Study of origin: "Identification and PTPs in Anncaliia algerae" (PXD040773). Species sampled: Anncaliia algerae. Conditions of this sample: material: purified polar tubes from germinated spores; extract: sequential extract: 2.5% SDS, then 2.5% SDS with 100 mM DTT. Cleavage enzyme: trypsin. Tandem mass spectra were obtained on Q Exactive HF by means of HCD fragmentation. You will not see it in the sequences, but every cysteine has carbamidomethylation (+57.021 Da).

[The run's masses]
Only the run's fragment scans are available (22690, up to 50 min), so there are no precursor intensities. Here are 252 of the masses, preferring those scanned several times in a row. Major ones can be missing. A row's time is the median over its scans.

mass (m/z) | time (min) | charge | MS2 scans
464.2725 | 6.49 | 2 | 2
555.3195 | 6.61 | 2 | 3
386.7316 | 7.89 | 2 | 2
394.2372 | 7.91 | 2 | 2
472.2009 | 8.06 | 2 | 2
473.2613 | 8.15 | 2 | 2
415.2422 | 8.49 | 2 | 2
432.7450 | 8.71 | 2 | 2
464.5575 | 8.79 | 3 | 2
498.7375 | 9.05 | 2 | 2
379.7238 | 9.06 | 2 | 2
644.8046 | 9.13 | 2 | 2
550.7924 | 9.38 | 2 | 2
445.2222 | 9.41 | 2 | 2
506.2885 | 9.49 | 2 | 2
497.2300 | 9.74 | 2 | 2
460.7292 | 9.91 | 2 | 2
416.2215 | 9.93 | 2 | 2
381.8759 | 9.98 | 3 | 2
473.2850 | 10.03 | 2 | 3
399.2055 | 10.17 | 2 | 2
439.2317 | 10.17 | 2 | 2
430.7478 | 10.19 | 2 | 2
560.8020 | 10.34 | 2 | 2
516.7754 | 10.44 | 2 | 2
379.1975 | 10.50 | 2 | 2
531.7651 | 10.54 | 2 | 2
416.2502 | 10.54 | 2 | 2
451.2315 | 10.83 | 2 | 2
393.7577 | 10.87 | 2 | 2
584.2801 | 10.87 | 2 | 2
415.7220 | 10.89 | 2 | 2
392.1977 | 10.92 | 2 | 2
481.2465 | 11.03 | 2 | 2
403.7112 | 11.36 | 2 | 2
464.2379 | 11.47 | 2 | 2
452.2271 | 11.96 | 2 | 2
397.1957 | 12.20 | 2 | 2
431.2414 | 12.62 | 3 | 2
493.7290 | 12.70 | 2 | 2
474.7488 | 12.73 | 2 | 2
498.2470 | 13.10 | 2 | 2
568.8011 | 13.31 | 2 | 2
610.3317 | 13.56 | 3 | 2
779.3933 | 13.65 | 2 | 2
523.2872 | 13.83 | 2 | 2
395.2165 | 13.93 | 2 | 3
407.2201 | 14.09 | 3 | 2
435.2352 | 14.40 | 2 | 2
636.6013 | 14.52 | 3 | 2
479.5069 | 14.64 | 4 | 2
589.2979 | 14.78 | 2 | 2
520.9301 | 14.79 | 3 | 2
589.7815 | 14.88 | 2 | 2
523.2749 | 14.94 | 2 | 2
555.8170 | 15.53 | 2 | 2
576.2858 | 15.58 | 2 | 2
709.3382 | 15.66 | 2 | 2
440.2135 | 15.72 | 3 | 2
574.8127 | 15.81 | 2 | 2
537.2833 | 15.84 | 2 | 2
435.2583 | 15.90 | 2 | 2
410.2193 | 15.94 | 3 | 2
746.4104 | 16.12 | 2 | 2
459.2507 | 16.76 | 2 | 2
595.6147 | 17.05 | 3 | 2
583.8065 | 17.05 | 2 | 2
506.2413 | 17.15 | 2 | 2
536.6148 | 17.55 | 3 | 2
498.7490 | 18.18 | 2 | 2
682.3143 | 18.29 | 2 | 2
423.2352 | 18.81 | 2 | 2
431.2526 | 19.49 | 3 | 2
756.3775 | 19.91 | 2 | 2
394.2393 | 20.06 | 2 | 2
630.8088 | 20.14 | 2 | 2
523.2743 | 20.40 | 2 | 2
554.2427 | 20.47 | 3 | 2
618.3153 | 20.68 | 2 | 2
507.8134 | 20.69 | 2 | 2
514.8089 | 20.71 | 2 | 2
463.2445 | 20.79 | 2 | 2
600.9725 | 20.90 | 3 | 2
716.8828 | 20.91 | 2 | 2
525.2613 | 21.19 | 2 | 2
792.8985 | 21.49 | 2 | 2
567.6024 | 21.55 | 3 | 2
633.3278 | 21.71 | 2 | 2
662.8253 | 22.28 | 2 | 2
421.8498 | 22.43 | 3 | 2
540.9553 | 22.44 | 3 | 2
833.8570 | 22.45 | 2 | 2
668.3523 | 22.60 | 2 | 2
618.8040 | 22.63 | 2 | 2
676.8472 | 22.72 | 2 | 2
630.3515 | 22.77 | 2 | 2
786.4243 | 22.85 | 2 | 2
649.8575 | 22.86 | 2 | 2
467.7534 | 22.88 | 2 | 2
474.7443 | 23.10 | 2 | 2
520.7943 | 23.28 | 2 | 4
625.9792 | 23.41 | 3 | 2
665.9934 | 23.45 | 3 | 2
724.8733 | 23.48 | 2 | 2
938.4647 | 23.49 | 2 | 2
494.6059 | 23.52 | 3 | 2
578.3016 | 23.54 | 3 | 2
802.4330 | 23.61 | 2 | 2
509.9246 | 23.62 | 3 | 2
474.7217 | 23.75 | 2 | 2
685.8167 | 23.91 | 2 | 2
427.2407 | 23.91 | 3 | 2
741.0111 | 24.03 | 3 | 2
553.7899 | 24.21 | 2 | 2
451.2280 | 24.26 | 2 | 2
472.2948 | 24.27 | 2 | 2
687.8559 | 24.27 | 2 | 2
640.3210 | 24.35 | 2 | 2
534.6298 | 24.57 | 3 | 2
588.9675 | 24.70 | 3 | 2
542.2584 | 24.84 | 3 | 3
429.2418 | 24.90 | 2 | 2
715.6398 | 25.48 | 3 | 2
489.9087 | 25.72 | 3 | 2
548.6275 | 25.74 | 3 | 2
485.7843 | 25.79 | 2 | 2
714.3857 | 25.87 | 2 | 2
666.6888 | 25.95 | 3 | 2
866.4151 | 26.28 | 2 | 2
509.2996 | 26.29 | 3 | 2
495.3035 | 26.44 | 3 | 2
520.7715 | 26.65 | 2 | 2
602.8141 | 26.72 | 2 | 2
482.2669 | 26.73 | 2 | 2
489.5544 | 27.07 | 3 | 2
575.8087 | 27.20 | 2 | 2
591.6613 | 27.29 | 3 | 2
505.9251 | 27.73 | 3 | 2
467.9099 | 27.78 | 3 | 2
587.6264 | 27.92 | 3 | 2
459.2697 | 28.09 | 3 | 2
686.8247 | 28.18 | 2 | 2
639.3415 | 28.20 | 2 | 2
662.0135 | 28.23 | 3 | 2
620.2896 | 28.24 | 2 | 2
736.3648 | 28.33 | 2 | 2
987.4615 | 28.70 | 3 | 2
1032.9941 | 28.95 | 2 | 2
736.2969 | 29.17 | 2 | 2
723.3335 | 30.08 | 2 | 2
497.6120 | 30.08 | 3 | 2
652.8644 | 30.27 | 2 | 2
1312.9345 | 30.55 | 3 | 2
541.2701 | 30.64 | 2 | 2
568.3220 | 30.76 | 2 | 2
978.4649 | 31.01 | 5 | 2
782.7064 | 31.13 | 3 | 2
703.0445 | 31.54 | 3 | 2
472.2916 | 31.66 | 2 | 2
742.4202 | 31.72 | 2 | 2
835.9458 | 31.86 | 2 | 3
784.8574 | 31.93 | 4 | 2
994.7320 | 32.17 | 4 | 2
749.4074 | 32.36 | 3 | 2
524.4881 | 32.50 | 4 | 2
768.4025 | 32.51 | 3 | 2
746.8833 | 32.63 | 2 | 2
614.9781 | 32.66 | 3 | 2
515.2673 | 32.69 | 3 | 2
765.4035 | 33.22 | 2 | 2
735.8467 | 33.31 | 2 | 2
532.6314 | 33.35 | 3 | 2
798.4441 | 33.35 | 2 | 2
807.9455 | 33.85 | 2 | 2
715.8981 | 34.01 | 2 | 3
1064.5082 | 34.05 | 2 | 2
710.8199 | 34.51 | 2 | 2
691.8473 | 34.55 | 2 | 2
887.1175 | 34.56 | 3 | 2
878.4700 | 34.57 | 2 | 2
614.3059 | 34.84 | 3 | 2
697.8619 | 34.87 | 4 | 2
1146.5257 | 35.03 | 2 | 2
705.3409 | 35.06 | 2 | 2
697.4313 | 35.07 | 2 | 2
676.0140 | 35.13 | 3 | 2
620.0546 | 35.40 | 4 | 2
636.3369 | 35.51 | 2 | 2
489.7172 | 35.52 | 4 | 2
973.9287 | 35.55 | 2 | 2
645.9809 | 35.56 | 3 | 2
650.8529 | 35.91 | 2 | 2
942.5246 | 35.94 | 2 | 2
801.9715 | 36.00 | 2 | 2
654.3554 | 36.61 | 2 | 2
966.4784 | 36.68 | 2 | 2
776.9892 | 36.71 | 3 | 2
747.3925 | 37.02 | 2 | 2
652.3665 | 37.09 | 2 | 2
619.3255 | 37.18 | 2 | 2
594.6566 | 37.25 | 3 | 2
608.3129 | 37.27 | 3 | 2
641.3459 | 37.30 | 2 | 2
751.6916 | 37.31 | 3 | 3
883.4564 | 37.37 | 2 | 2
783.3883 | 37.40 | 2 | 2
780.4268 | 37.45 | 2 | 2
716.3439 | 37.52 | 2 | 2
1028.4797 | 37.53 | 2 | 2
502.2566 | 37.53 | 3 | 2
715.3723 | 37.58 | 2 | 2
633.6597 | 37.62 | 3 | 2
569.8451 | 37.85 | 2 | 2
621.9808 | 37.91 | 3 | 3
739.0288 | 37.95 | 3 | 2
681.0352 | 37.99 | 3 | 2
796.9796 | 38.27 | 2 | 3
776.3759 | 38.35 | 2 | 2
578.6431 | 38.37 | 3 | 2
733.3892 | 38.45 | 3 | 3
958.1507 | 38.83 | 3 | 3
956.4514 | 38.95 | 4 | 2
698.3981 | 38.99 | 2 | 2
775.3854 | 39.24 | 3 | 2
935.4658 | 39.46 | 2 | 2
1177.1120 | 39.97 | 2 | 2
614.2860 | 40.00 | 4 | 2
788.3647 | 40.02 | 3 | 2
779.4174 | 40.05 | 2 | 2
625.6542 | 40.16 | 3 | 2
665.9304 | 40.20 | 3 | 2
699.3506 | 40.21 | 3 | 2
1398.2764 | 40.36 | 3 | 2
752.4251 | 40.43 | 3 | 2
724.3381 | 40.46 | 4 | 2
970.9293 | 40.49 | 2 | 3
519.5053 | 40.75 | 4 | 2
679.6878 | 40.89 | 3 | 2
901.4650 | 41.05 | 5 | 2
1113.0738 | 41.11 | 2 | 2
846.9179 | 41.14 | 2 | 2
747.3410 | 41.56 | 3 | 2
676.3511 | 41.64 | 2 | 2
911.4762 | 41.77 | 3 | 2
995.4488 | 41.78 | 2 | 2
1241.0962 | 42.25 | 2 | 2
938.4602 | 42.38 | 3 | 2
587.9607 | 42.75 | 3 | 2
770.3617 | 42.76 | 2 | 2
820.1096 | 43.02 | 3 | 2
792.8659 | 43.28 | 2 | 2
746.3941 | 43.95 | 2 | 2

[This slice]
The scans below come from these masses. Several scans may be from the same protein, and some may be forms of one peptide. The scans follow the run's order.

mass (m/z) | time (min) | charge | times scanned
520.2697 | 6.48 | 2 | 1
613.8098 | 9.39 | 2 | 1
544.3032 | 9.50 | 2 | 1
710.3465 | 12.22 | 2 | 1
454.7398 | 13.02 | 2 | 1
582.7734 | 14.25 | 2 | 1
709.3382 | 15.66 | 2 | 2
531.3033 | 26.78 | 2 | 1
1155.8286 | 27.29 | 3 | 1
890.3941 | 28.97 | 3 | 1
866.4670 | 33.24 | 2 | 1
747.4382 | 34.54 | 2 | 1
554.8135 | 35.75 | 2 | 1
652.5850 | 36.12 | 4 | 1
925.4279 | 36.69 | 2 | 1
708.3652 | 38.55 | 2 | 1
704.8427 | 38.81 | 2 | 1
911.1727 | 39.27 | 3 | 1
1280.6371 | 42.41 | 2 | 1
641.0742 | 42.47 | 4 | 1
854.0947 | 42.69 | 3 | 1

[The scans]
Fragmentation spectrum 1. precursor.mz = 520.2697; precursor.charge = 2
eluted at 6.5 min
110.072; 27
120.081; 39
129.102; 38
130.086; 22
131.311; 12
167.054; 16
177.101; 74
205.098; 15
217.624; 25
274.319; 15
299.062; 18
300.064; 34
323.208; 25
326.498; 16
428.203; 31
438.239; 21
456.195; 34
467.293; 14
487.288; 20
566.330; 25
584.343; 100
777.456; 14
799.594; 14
Ions assigned: 487.288 = y4 | 584.343 = y5 +P | 205.098 = b2 +GF | 456.195 = b5 +GGH | 129.102 = y1-H2O | 130.086 = y1-NH3 | 566.330 = y5-H2O | 177.101 = a2 | 428.203 = a5 | 323.208 = int PPK | 110.072 = H immonium | 120.081 = F immonium
Interpretation: GFGGHPPKDK
Confidence: 0.90

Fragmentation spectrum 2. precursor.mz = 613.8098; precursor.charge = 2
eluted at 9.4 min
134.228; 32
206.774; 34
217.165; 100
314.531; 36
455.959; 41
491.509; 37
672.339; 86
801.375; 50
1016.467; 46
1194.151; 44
Ions assigned: 672.339 = y6 | 801.375 = y7 +E | 1016.467 = y9 +TN
Interpretation: LPTNEPNTGQR
Confidence: 0.90

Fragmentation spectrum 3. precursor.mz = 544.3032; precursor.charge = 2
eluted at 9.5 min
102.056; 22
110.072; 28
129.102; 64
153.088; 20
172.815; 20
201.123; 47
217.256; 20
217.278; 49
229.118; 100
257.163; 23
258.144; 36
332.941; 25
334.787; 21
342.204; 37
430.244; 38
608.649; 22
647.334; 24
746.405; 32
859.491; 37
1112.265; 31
Ions assigned: 647.334 = y5 | 746.405 = y6 +V | 859.491 = y7 +L | 430.244 = y7 2+ | 229.118 = b2 +VE | 342.204 = b3 +L | 129.102 = y1-H2O | 257.163 = y2-H2O | 258.144 = y2-NH3 | 201.123 = a2 | 102.056 = E immonium
Interpretation: VELVKEDQK
Confidence: 0.90

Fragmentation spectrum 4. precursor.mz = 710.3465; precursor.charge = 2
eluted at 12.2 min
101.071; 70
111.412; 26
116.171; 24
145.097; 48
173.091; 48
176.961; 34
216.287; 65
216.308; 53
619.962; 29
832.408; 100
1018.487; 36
Ions assigned: 832.408 = y9 | 1018.487 = y10 +W | 173.091 = b2 +TA | 145.097 = a2 | 101.071 = Q immonium
Interpretation: TAQTWGASQGGEVK
Confidence: 0.60
Not ruled out: anything else [0.40]

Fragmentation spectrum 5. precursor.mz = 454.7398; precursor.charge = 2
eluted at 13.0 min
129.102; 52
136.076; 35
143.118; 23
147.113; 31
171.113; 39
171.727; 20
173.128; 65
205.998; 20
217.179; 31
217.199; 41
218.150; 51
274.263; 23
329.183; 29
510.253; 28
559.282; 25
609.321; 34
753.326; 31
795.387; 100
Ions assigned: 147.113 = y1 +K | 218.150 = y2 +A | 510.253 = y4 +YE | 609.321 = y5 +V | 795.387 = y7 +GE | 171.113 = b2 +IG | 129.102 = y1-H2O | 329.183 = y3-H2O | 143.118 = a2 | 136.076 = Y immonium
Interpretation: IGEVYEAK
Confidence: 0.99

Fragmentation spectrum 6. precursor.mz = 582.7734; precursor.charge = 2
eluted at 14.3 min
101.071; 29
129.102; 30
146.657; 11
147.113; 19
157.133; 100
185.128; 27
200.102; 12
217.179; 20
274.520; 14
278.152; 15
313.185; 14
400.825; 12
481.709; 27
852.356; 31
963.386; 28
Ions assigned: 147.113 = y1 +K | 278.152 = y2 +M | 852.356 = y7 | 185.128 = b2 +AI | 313.185 = b3 +Q | 129.102 = y1-H2O | 963.386 = y8-NH3 | 481.709 = y8-H2O 2+ | 157.133 = a2 | 200.102 = int QA | 101.071 = Q immonium
Interpretation: AIQAEDCVMK
Confidence: 0.90

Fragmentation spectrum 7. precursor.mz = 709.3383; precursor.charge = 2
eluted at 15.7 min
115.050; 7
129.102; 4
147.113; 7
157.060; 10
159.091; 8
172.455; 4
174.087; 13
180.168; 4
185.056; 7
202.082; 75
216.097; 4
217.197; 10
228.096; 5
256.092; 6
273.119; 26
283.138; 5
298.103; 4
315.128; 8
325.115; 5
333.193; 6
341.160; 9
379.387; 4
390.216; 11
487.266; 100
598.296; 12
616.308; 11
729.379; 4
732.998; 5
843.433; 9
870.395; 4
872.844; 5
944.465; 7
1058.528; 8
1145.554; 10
Ions assigned: 147.113 = y1 +K | 333.193 = y2 +W | 390.216 = y3 +G | 487.266 = y4 +P | 616.308 = y5 +E | 843.433 = y7 +NI | 1058.528 = y9 +NT | 1145.554 = y10 +S | 202.082 = b2 +SN | 273.119 = b3 +A | 129.102 = y1-H2O | 598.296 = y5-H2O | 185.056 = b2-NH3 | 256.092 = b3-NH3 | 174.087 = a2 | 216.097 = int NT | 341.160 = int PGW | 159.091 = W immonium
Interpretation: SNASNTNIEPGWK
Confidence: 0.99

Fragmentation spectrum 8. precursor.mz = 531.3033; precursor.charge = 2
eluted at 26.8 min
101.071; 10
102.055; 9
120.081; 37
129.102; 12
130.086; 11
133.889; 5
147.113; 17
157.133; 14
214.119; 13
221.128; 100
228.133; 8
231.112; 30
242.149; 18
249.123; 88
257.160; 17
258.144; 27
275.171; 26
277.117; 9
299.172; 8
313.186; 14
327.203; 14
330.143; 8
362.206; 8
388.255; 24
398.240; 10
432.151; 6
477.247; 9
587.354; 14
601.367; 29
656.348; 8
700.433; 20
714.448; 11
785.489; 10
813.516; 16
Ions assigned: 147.113 = y1 +K | 275.171 = y2 +Q | 388.255 = y3 +I | 601.367 = y5 +NV | 714.448 = y6 +L | 785.489 = y7 +A | 277.117 = b2 +EF | 129.102 = y1-H2O | 130.086 = y1-NH3 | 257.160 = y2-H2O | 258.144 = y2-NH3 | 330.143 = b3-H2O | 102.055 = a1 | 249.123 = a2 | 214.119 = int NV | 228.133 = int LN | 242.149 = int IQ | 299.172 = int ALN | 327.203 = int LNV | 398.240 = int ALNV | 101.071 = Q immonium | 120.081 = F immonium
Interpretation: EFALNVIQK
Confidence: 0.99

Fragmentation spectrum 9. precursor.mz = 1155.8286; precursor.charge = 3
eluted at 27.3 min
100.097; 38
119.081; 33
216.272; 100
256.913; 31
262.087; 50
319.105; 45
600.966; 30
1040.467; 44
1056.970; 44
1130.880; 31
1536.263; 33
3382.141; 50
Ions assigned: 1040.467 = y8 | 262.087 = b2 +TC | 319.105 = b3 +G
Interpretation: TCGAGYTAECVAIGGLEEQEEEAPKDCTEYK
Confidence: 0.60
Not ruled out: anything else [0.40]

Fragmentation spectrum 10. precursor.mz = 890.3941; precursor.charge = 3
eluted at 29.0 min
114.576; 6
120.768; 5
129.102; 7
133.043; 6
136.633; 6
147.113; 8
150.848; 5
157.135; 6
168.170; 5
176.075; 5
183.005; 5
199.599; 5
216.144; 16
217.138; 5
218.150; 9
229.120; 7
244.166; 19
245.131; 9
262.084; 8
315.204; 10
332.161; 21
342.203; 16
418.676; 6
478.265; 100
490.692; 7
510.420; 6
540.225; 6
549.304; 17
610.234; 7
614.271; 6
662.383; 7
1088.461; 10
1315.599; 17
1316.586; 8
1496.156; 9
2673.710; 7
Ions assigned: 147.113 = y1 +K | 244.166 = y2 +P | 315.204 = y3 +A | 1088.461 = y9 | 1315.599 = y12 +GGL | 262.084 = b2 +TC | 610.234 = b6 | 129.102 = y1-H2O | 133.043 = C(cam) immonium
Interpretation: TCGAGYTAECVAIGGLEEQEEEAPK
Confidence: 0.90

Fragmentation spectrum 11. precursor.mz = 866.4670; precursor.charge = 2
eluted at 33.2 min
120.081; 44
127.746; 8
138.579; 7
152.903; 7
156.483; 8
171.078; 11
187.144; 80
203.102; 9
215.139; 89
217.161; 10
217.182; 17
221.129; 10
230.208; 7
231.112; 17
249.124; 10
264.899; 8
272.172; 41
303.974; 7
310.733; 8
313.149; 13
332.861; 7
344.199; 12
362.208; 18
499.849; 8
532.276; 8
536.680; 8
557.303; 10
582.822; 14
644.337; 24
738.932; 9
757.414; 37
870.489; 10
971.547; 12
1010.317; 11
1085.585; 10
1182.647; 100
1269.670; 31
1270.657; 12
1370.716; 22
Ions assigned: 272.172 = y2 +PR | 557.303 = y5 +EGV | 644.337 = y6 +S | 757.414 = y7 +L | 870.489 = y8 +I | 971.547 = y9 +T | 1085.585 = y10 +N | 1182.647 = y11 +P | 1269.670 = y12 +S | 1370.716 = y13 +T | 215.139 = b2 +TL | 362.208 = b3 +F | 582.822 = y11-H2O 2+ | 344.199 = b3-H2O | 532.276 = b5-H2O | 187.144 = a2 | 221.129 = int FT-CO | 231.112 = int FT-H2O | 249.124 = int FT | 313.149 = int PNT | 120.081 = F immonium
Interpretation: TLFTSPNTILSEGVPR
Confidence: 0.99

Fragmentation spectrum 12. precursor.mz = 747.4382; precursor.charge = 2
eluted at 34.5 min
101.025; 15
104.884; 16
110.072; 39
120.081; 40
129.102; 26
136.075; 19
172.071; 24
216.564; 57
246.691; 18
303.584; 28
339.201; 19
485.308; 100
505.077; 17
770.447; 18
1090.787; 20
Ions assigned: 485.308 = y5 | 770.447 = y8 +LGD | 172.071 = b2 +GN | 129.102 = y1-H2O | 339.201 = int PGIA
Interpretation: GNINVLLLGDPGIAK
Confidence: 0.60
Not ruled out: anything else [0.40]

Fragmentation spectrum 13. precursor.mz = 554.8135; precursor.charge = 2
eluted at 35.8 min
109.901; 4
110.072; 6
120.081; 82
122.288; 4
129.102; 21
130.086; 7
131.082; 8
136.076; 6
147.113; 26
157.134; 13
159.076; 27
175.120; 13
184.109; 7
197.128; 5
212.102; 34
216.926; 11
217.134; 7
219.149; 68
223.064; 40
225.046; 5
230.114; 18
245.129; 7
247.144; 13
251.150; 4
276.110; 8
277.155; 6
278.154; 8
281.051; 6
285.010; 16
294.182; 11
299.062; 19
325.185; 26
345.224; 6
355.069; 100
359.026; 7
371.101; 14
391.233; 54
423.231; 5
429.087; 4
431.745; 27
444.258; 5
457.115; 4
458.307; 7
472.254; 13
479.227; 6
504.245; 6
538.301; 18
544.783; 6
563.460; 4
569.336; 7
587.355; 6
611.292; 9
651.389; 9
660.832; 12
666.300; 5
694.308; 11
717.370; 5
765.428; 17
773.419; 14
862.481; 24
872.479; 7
Ions assigned: 147.113 = y1 +K | 294.182 = y2 +F | 391.233 = y3 +P | 538.301 = y4 +F | 651.389 = y5 +I | 765.428 = y6 +N | 862.481 = y7 +P | 431.745 = y7 2+ | 247.144 = b2 +FV | 129.102 = y1-H2O | 130.086 = y1-NH3 | 277.155 = y2-NH3 | 423.231 = y7-NH3 2+ | 219.149 = a2 | 325.185 = int PNI | 472.254 = int PNIF | 120.081 = F immonium
Interpretation: FVPNIFPFK
Confidence: 0.99

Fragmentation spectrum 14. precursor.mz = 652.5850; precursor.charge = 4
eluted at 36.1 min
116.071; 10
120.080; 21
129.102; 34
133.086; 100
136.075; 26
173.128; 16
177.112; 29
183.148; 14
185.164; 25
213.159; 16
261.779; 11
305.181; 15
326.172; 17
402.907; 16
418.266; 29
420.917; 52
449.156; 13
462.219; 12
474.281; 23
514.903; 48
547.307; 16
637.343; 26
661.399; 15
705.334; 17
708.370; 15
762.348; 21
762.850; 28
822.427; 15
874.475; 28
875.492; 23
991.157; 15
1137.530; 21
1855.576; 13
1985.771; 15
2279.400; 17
Ions assigned: 305.181 = y3 +GTK | 418.266 = y4 +I | 547.307 = y5 +E | 874.475 = y8 +DVI | 762.348 = b13 2+ | 129.102 = y1-H2O | 116.071 = y2-NH3 2+ | 326.172 = b3-NH3 | 120.080 = F immonium | 762.850 = b13 2+ 13C
Interpretation: VKDEFVKEFGDNDPLDVIEIGTK
Confidence: 0.60
Not ruled out: anything else [0.40]

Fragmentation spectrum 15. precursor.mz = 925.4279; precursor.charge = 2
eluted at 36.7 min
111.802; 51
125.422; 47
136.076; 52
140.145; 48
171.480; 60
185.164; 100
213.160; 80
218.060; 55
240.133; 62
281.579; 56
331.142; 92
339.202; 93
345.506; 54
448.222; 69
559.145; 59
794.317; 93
Ions assigned: no assignments
Interpretation: no confident match

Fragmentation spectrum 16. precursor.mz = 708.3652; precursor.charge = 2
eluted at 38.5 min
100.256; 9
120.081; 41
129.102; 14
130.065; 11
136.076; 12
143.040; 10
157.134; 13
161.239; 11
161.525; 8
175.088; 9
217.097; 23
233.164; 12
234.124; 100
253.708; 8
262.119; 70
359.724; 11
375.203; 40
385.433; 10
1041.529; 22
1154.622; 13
Ions assigned: 1041.529 = y9 | 1154.622 = y10 +I | 262.119 = b2 +NF | 375.203 = b3 +I | 129.102 = y1-H2O | 234.124 = a2 | 120.081 = F immonium
Interpretation: NFIFSSMDTLIK
Confidence: 0.60
Not ruled out: anything else [0.40]

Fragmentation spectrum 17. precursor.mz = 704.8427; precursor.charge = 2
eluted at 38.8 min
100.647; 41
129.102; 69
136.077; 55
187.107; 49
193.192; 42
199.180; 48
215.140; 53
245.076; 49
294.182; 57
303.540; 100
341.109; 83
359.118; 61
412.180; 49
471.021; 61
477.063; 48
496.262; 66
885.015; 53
Ions assigned: 294.182 = y2 +FK | 496.262 = y4 +AM | 245.076 = b2 +ED | 359.118 = b3 +N | 129.102 = y1-H2O | 341.109 = b3-H2O
Interpretation: EDNVNVIEAMFK
Confidence: 0.90

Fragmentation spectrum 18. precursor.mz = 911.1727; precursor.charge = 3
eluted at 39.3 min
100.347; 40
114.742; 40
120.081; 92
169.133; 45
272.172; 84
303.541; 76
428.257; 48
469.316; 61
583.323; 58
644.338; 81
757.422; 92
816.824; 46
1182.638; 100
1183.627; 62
Compared with scan 11, the neutral mass is about 999.58 Da heavier. The peaks in common include that scan's y2, y6, y7 and y11.
Ions assigned: 272.172 = y2 +PR | 428.257 = y4 +GV | 644.338 = y6 +SE | 757.422 = y7 +L | 1182.638 = y11 | 469.316 = b5 | 583.323 = y11-NH3 2+ | 120.081 = b3-H2O 2+
Interpretation: AKGLVPVSTFTLFTSPNTILSEGVPR
Confidence: 0.60
Not ruled out: anything else [0.40]

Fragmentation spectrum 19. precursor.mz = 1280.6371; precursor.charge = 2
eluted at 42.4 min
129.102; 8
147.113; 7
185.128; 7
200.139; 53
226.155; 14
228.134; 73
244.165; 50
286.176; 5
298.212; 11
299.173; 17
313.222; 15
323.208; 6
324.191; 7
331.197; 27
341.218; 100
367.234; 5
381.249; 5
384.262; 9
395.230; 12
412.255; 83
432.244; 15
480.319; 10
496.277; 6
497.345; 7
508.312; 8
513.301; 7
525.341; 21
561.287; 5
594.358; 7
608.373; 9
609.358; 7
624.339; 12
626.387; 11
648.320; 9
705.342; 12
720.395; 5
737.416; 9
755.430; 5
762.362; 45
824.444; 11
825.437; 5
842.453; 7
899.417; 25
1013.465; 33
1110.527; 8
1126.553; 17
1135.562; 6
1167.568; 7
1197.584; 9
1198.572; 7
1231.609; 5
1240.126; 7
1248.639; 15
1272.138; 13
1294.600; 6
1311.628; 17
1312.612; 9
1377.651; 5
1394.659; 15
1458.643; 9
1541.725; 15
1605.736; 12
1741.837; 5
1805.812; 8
Ions assigned: 147.113 = y1 +K | 244.165 = y2 +P | 331.197 = y3 +S | 432.244 = y4 +T | 561.287 = y5 +E | 648.320 = y6 +S | 705.342 = y7 +G | 762.362 = y8 +G | 899.417 = y9 +H | 1013.465 = y10 +N | 1126.553 = y11 +I | 1197.584 = y12 +A | 1311.628 = y13 +N | 1605.736 = y15 +FM[+15.9949] | 1110.527 = y21 2+ | 228.134 = b2 +NL | 341.218 = b3 +L | 412.255 = b4 +A | 525.341 = b5 +L | 626.387 = b6 +T | 755.430 = b7 +E | 129.102 = y1-H2O | 226.155 = y2-H2O | 1294.600 = y13-NH3 | 1394.659 = y14-CH4SO | 1541.725 = y15-CH4SO | 323.208 = b3-H2O | 324.191 = b3-NH3 | 395.230 = b4-NH3 | 508.312 = b5-NH3 | 608.373 = b6-H2O | 609.358 = b6-NH3 | 737.416 = b7-H2O | 824.444 = b8-H2O | 825.437 = b8-NH3 | 1198.572 = b23-H2O 2+ | 200.139 = a2 | 313.222 = a3 | 384.262 = a4 | 497.345 = a5 | 1248.639 = p-CH4SO 2+ | 185.128 = int LA | 286.176 = int ALT | 298.212 = int LLA | 299.173 = int NAI
Interpretation: NLLALTESLFM[+15.9949]NAINHGGSETSPK
Confidence: 0.99

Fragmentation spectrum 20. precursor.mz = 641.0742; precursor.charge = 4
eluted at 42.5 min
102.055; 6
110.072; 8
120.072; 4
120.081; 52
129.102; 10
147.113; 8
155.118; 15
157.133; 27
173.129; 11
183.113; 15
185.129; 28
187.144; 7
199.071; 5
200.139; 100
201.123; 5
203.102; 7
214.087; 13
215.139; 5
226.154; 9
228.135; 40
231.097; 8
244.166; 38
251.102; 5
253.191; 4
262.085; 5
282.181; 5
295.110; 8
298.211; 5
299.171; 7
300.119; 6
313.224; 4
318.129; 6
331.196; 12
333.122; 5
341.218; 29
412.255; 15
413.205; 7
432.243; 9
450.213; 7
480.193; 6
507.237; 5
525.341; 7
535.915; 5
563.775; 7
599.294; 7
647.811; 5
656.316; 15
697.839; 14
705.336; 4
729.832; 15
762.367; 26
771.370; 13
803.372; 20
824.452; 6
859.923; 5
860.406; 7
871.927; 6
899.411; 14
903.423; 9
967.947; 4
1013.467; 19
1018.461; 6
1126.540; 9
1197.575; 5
Ions assigned: 147.113 = y1 +K | 244.166 = y2 +P | 331.196 = y3 +S | 432.243 = y4 +T | 705.336 = y7 +GSE | 762.367 = y8 +G | 899.411 = y9 +H | 450.213 = y9 2+ | 1013.467 = y10 +N | 507.237 = y10 2+ | 1126.540 = y11 +I | 563.775 = y11 2+ | 1197.575 = y12 +A | 599.294 = y12 2+ | 656.316 = y13 2+ +N | 729.832 = y14 2+ +M[+15.9949] | 803.372 = y15 2+ +F | 535.915 = y15 3+ | 859.923 = y16 2+ +L | 903.423 = y17 2+ +S | 967.947 = y18 2+ +E | 1018.461 = y19 2+ +T | 228.135 = b2 +NL | 341.218 = b3 +L | 412.255 = b4 +A | 525.341 = b5 +L | 129.102 = y1-H2O | 226.154 = y2-H2O | 647.811 = y13-NH3 2+ | 697.839 = y14-CH4SO 2+ | 771.370 = y15-CH4SO 2+ | 824.452 = b8-H2O | 200.139 = a2 | 313.224 = a3 | 157.133 = int LA-CO | 173.129 = int SL-CO | 183.113 = int SL-H2O | 185.129 = int LA | 187.144 = int LT-CO | 201.123 = int SL | 203.102 = int TE-CO | 215.139 = int LT | 231.097 = int TE | 262.085 = int M[+15.9949]N | 295.110 = int FM[+15.9949] | 298.211 = int LLA | 299.171 = int NAI | 300.119 = int TES-H2O | 318.129 = int TES | 333.122 = int M[+15.9949]NA | 480.193 = int FM[+15.9949]NA | 102.055 = E immonium | 110.072 = H immonium | 120.081 = F immonium
Interpretation: NLLALTESLFM[+15.9949]NAINHGGSETSPK isolated at M+1
Confidence: 0.99

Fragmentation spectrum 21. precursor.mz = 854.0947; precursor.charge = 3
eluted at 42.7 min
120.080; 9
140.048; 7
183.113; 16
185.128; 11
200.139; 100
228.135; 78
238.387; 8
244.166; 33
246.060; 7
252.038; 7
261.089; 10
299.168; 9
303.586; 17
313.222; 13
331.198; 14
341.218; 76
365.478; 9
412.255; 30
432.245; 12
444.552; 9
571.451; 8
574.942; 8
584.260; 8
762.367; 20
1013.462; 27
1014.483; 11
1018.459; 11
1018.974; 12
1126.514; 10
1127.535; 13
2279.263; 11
Same neutral mass as scan 19, at another charge and at about the same time. The peaks in common include scan 19's b2, b3, b4, y2, y3, y4, y8 and y10.
Ions assigned: 244.166 = y2 +PK | 331.198 = y3 +S | 432.245 = y4 +T | 762.367 = y8 | 1013.462 = y10 +NH | 228.135 = b2 +NL | 341.218 = b3 +L | 412.255 = b4 +A | 200.139 = a2 | 313.222 = a3 | 185.128 = int LA | 120.080 = F immonium
Interpretation: NLLALTESLFM[+15.9949]NAINHGGSETSPK
Confidence: 0.90

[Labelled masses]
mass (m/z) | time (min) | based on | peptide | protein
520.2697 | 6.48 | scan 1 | GFGGHPPKDK | Uncharacterized protein (A0A059EW76)
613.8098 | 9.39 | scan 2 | LPTNEPNTGQR | ADP,ATP carrier protein (A0A059EZ60)
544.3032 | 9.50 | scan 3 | VELVKEDQK | Uncharacterized protein (A0A059EW76)
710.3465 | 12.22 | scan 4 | TAQTWGASQGGEVK (uncertain) | ADP,ATP carrier protein (A0A059EZ60), if the peptide is right
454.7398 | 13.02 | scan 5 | IGEVYEAK | inorganic diphosphatase (A0A059F5S9)
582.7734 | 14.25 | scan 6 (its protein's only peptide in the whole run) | AIQAEDCVMK | Uncharacterized protein (A0A059F186) (rests on one peptide)
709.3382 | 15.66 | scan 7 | SNASNTNIEPGWK | ADP,ATP carrier protein (A0A059EZ60)
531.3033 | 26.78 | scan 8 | EFALNVIQK | inorganic diphosphatase (A0A059F5S9)
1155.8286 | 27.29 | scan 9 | TCGAGYTAECVAIGGLEEQEEEAPKDCTEYK (uncertain) | Uncharacterized protein (A0A059EW76), if the peptide is right
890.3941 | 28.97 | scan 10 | TCGAGYTAECVAIGGLEEQEEEAPK | Uncharacterized protein (A0A059EW76)
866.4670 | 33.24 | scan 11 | TLFTSPNTILSEGVPR | Uncharacterized protein (A0A059EW76)
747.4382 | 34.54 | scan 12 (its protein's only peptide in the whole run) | GNINVLLLGDPGIAK (uncertain) | MCM7, if the peptide is right (rests on one peptide)
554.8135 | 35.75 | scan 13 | FVPNIFPFK | inorganic diphosphatase (A0A059F5S9)
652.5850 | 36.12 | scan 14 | VKDEFVKEFGDNDPLDVIEIGTK (uncertain) | inorganic diphosphatase (A0A059F5S9), if the peptide is right
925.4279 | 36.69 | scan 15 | unlabelled | -
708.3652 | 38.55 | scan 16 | NFIFSSMDTLIK (uncertain) | ADP,ATP carrier protein (A0A059EZ60), if the peptide is right
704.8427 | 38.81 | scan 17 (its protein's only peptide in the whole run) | EDNVNVIEAMFK | Sec1 family protein (A0A059EZG7) (rests on one peptide)
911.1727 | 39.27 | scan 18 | AKGLVPVSTFTLFTSPNTILSEGVPR (uncertain) | Uncharacterized protein (A0A059EW76), if the peptide is right
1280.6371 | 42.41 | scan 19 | NLLALTESLFM[+15.9949]NAINHGGSETSPK | Uncharacterized protein (A0A059EW76)
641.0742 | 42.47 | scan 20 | NLLALTESLFM[+15.9949]NAINHGGSETSPK isolated at M+1 | Uncharacterized protein (A0A059EW76)
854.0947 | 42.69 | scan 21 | NLLALTESLFM[+15.9949]NAINHGGSETSPK | Uncharacterized protein (A0A059EW76)

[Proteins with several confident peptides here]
- Scans 1, 3, 10, 11, 19, 20 and 21: 5 peptides of Uncharacterized protein (H312_03514, A0A059EW76). These scans cover residues 63-87, 94-102, 129-168 and 182-191 of its 266 residues. Scans 9 and 18 may belong here too.
- Scans 2 and 7: 2 peptides of ADP,ATP carrier protein (H312_02469, A0A059EZ60). These scans cover residues 12-22 and 544-556 of its 562 residues. Scans 4 and 16 may belong here too.
- Scans 5, 8 and 13: 3 peptides of inorganic diphosphatase (H312_00354, A0A059F5S9). These scans cover residues 76-84, 128-135 and 210-218 of its 279 residues. Scan 14 may belong here too.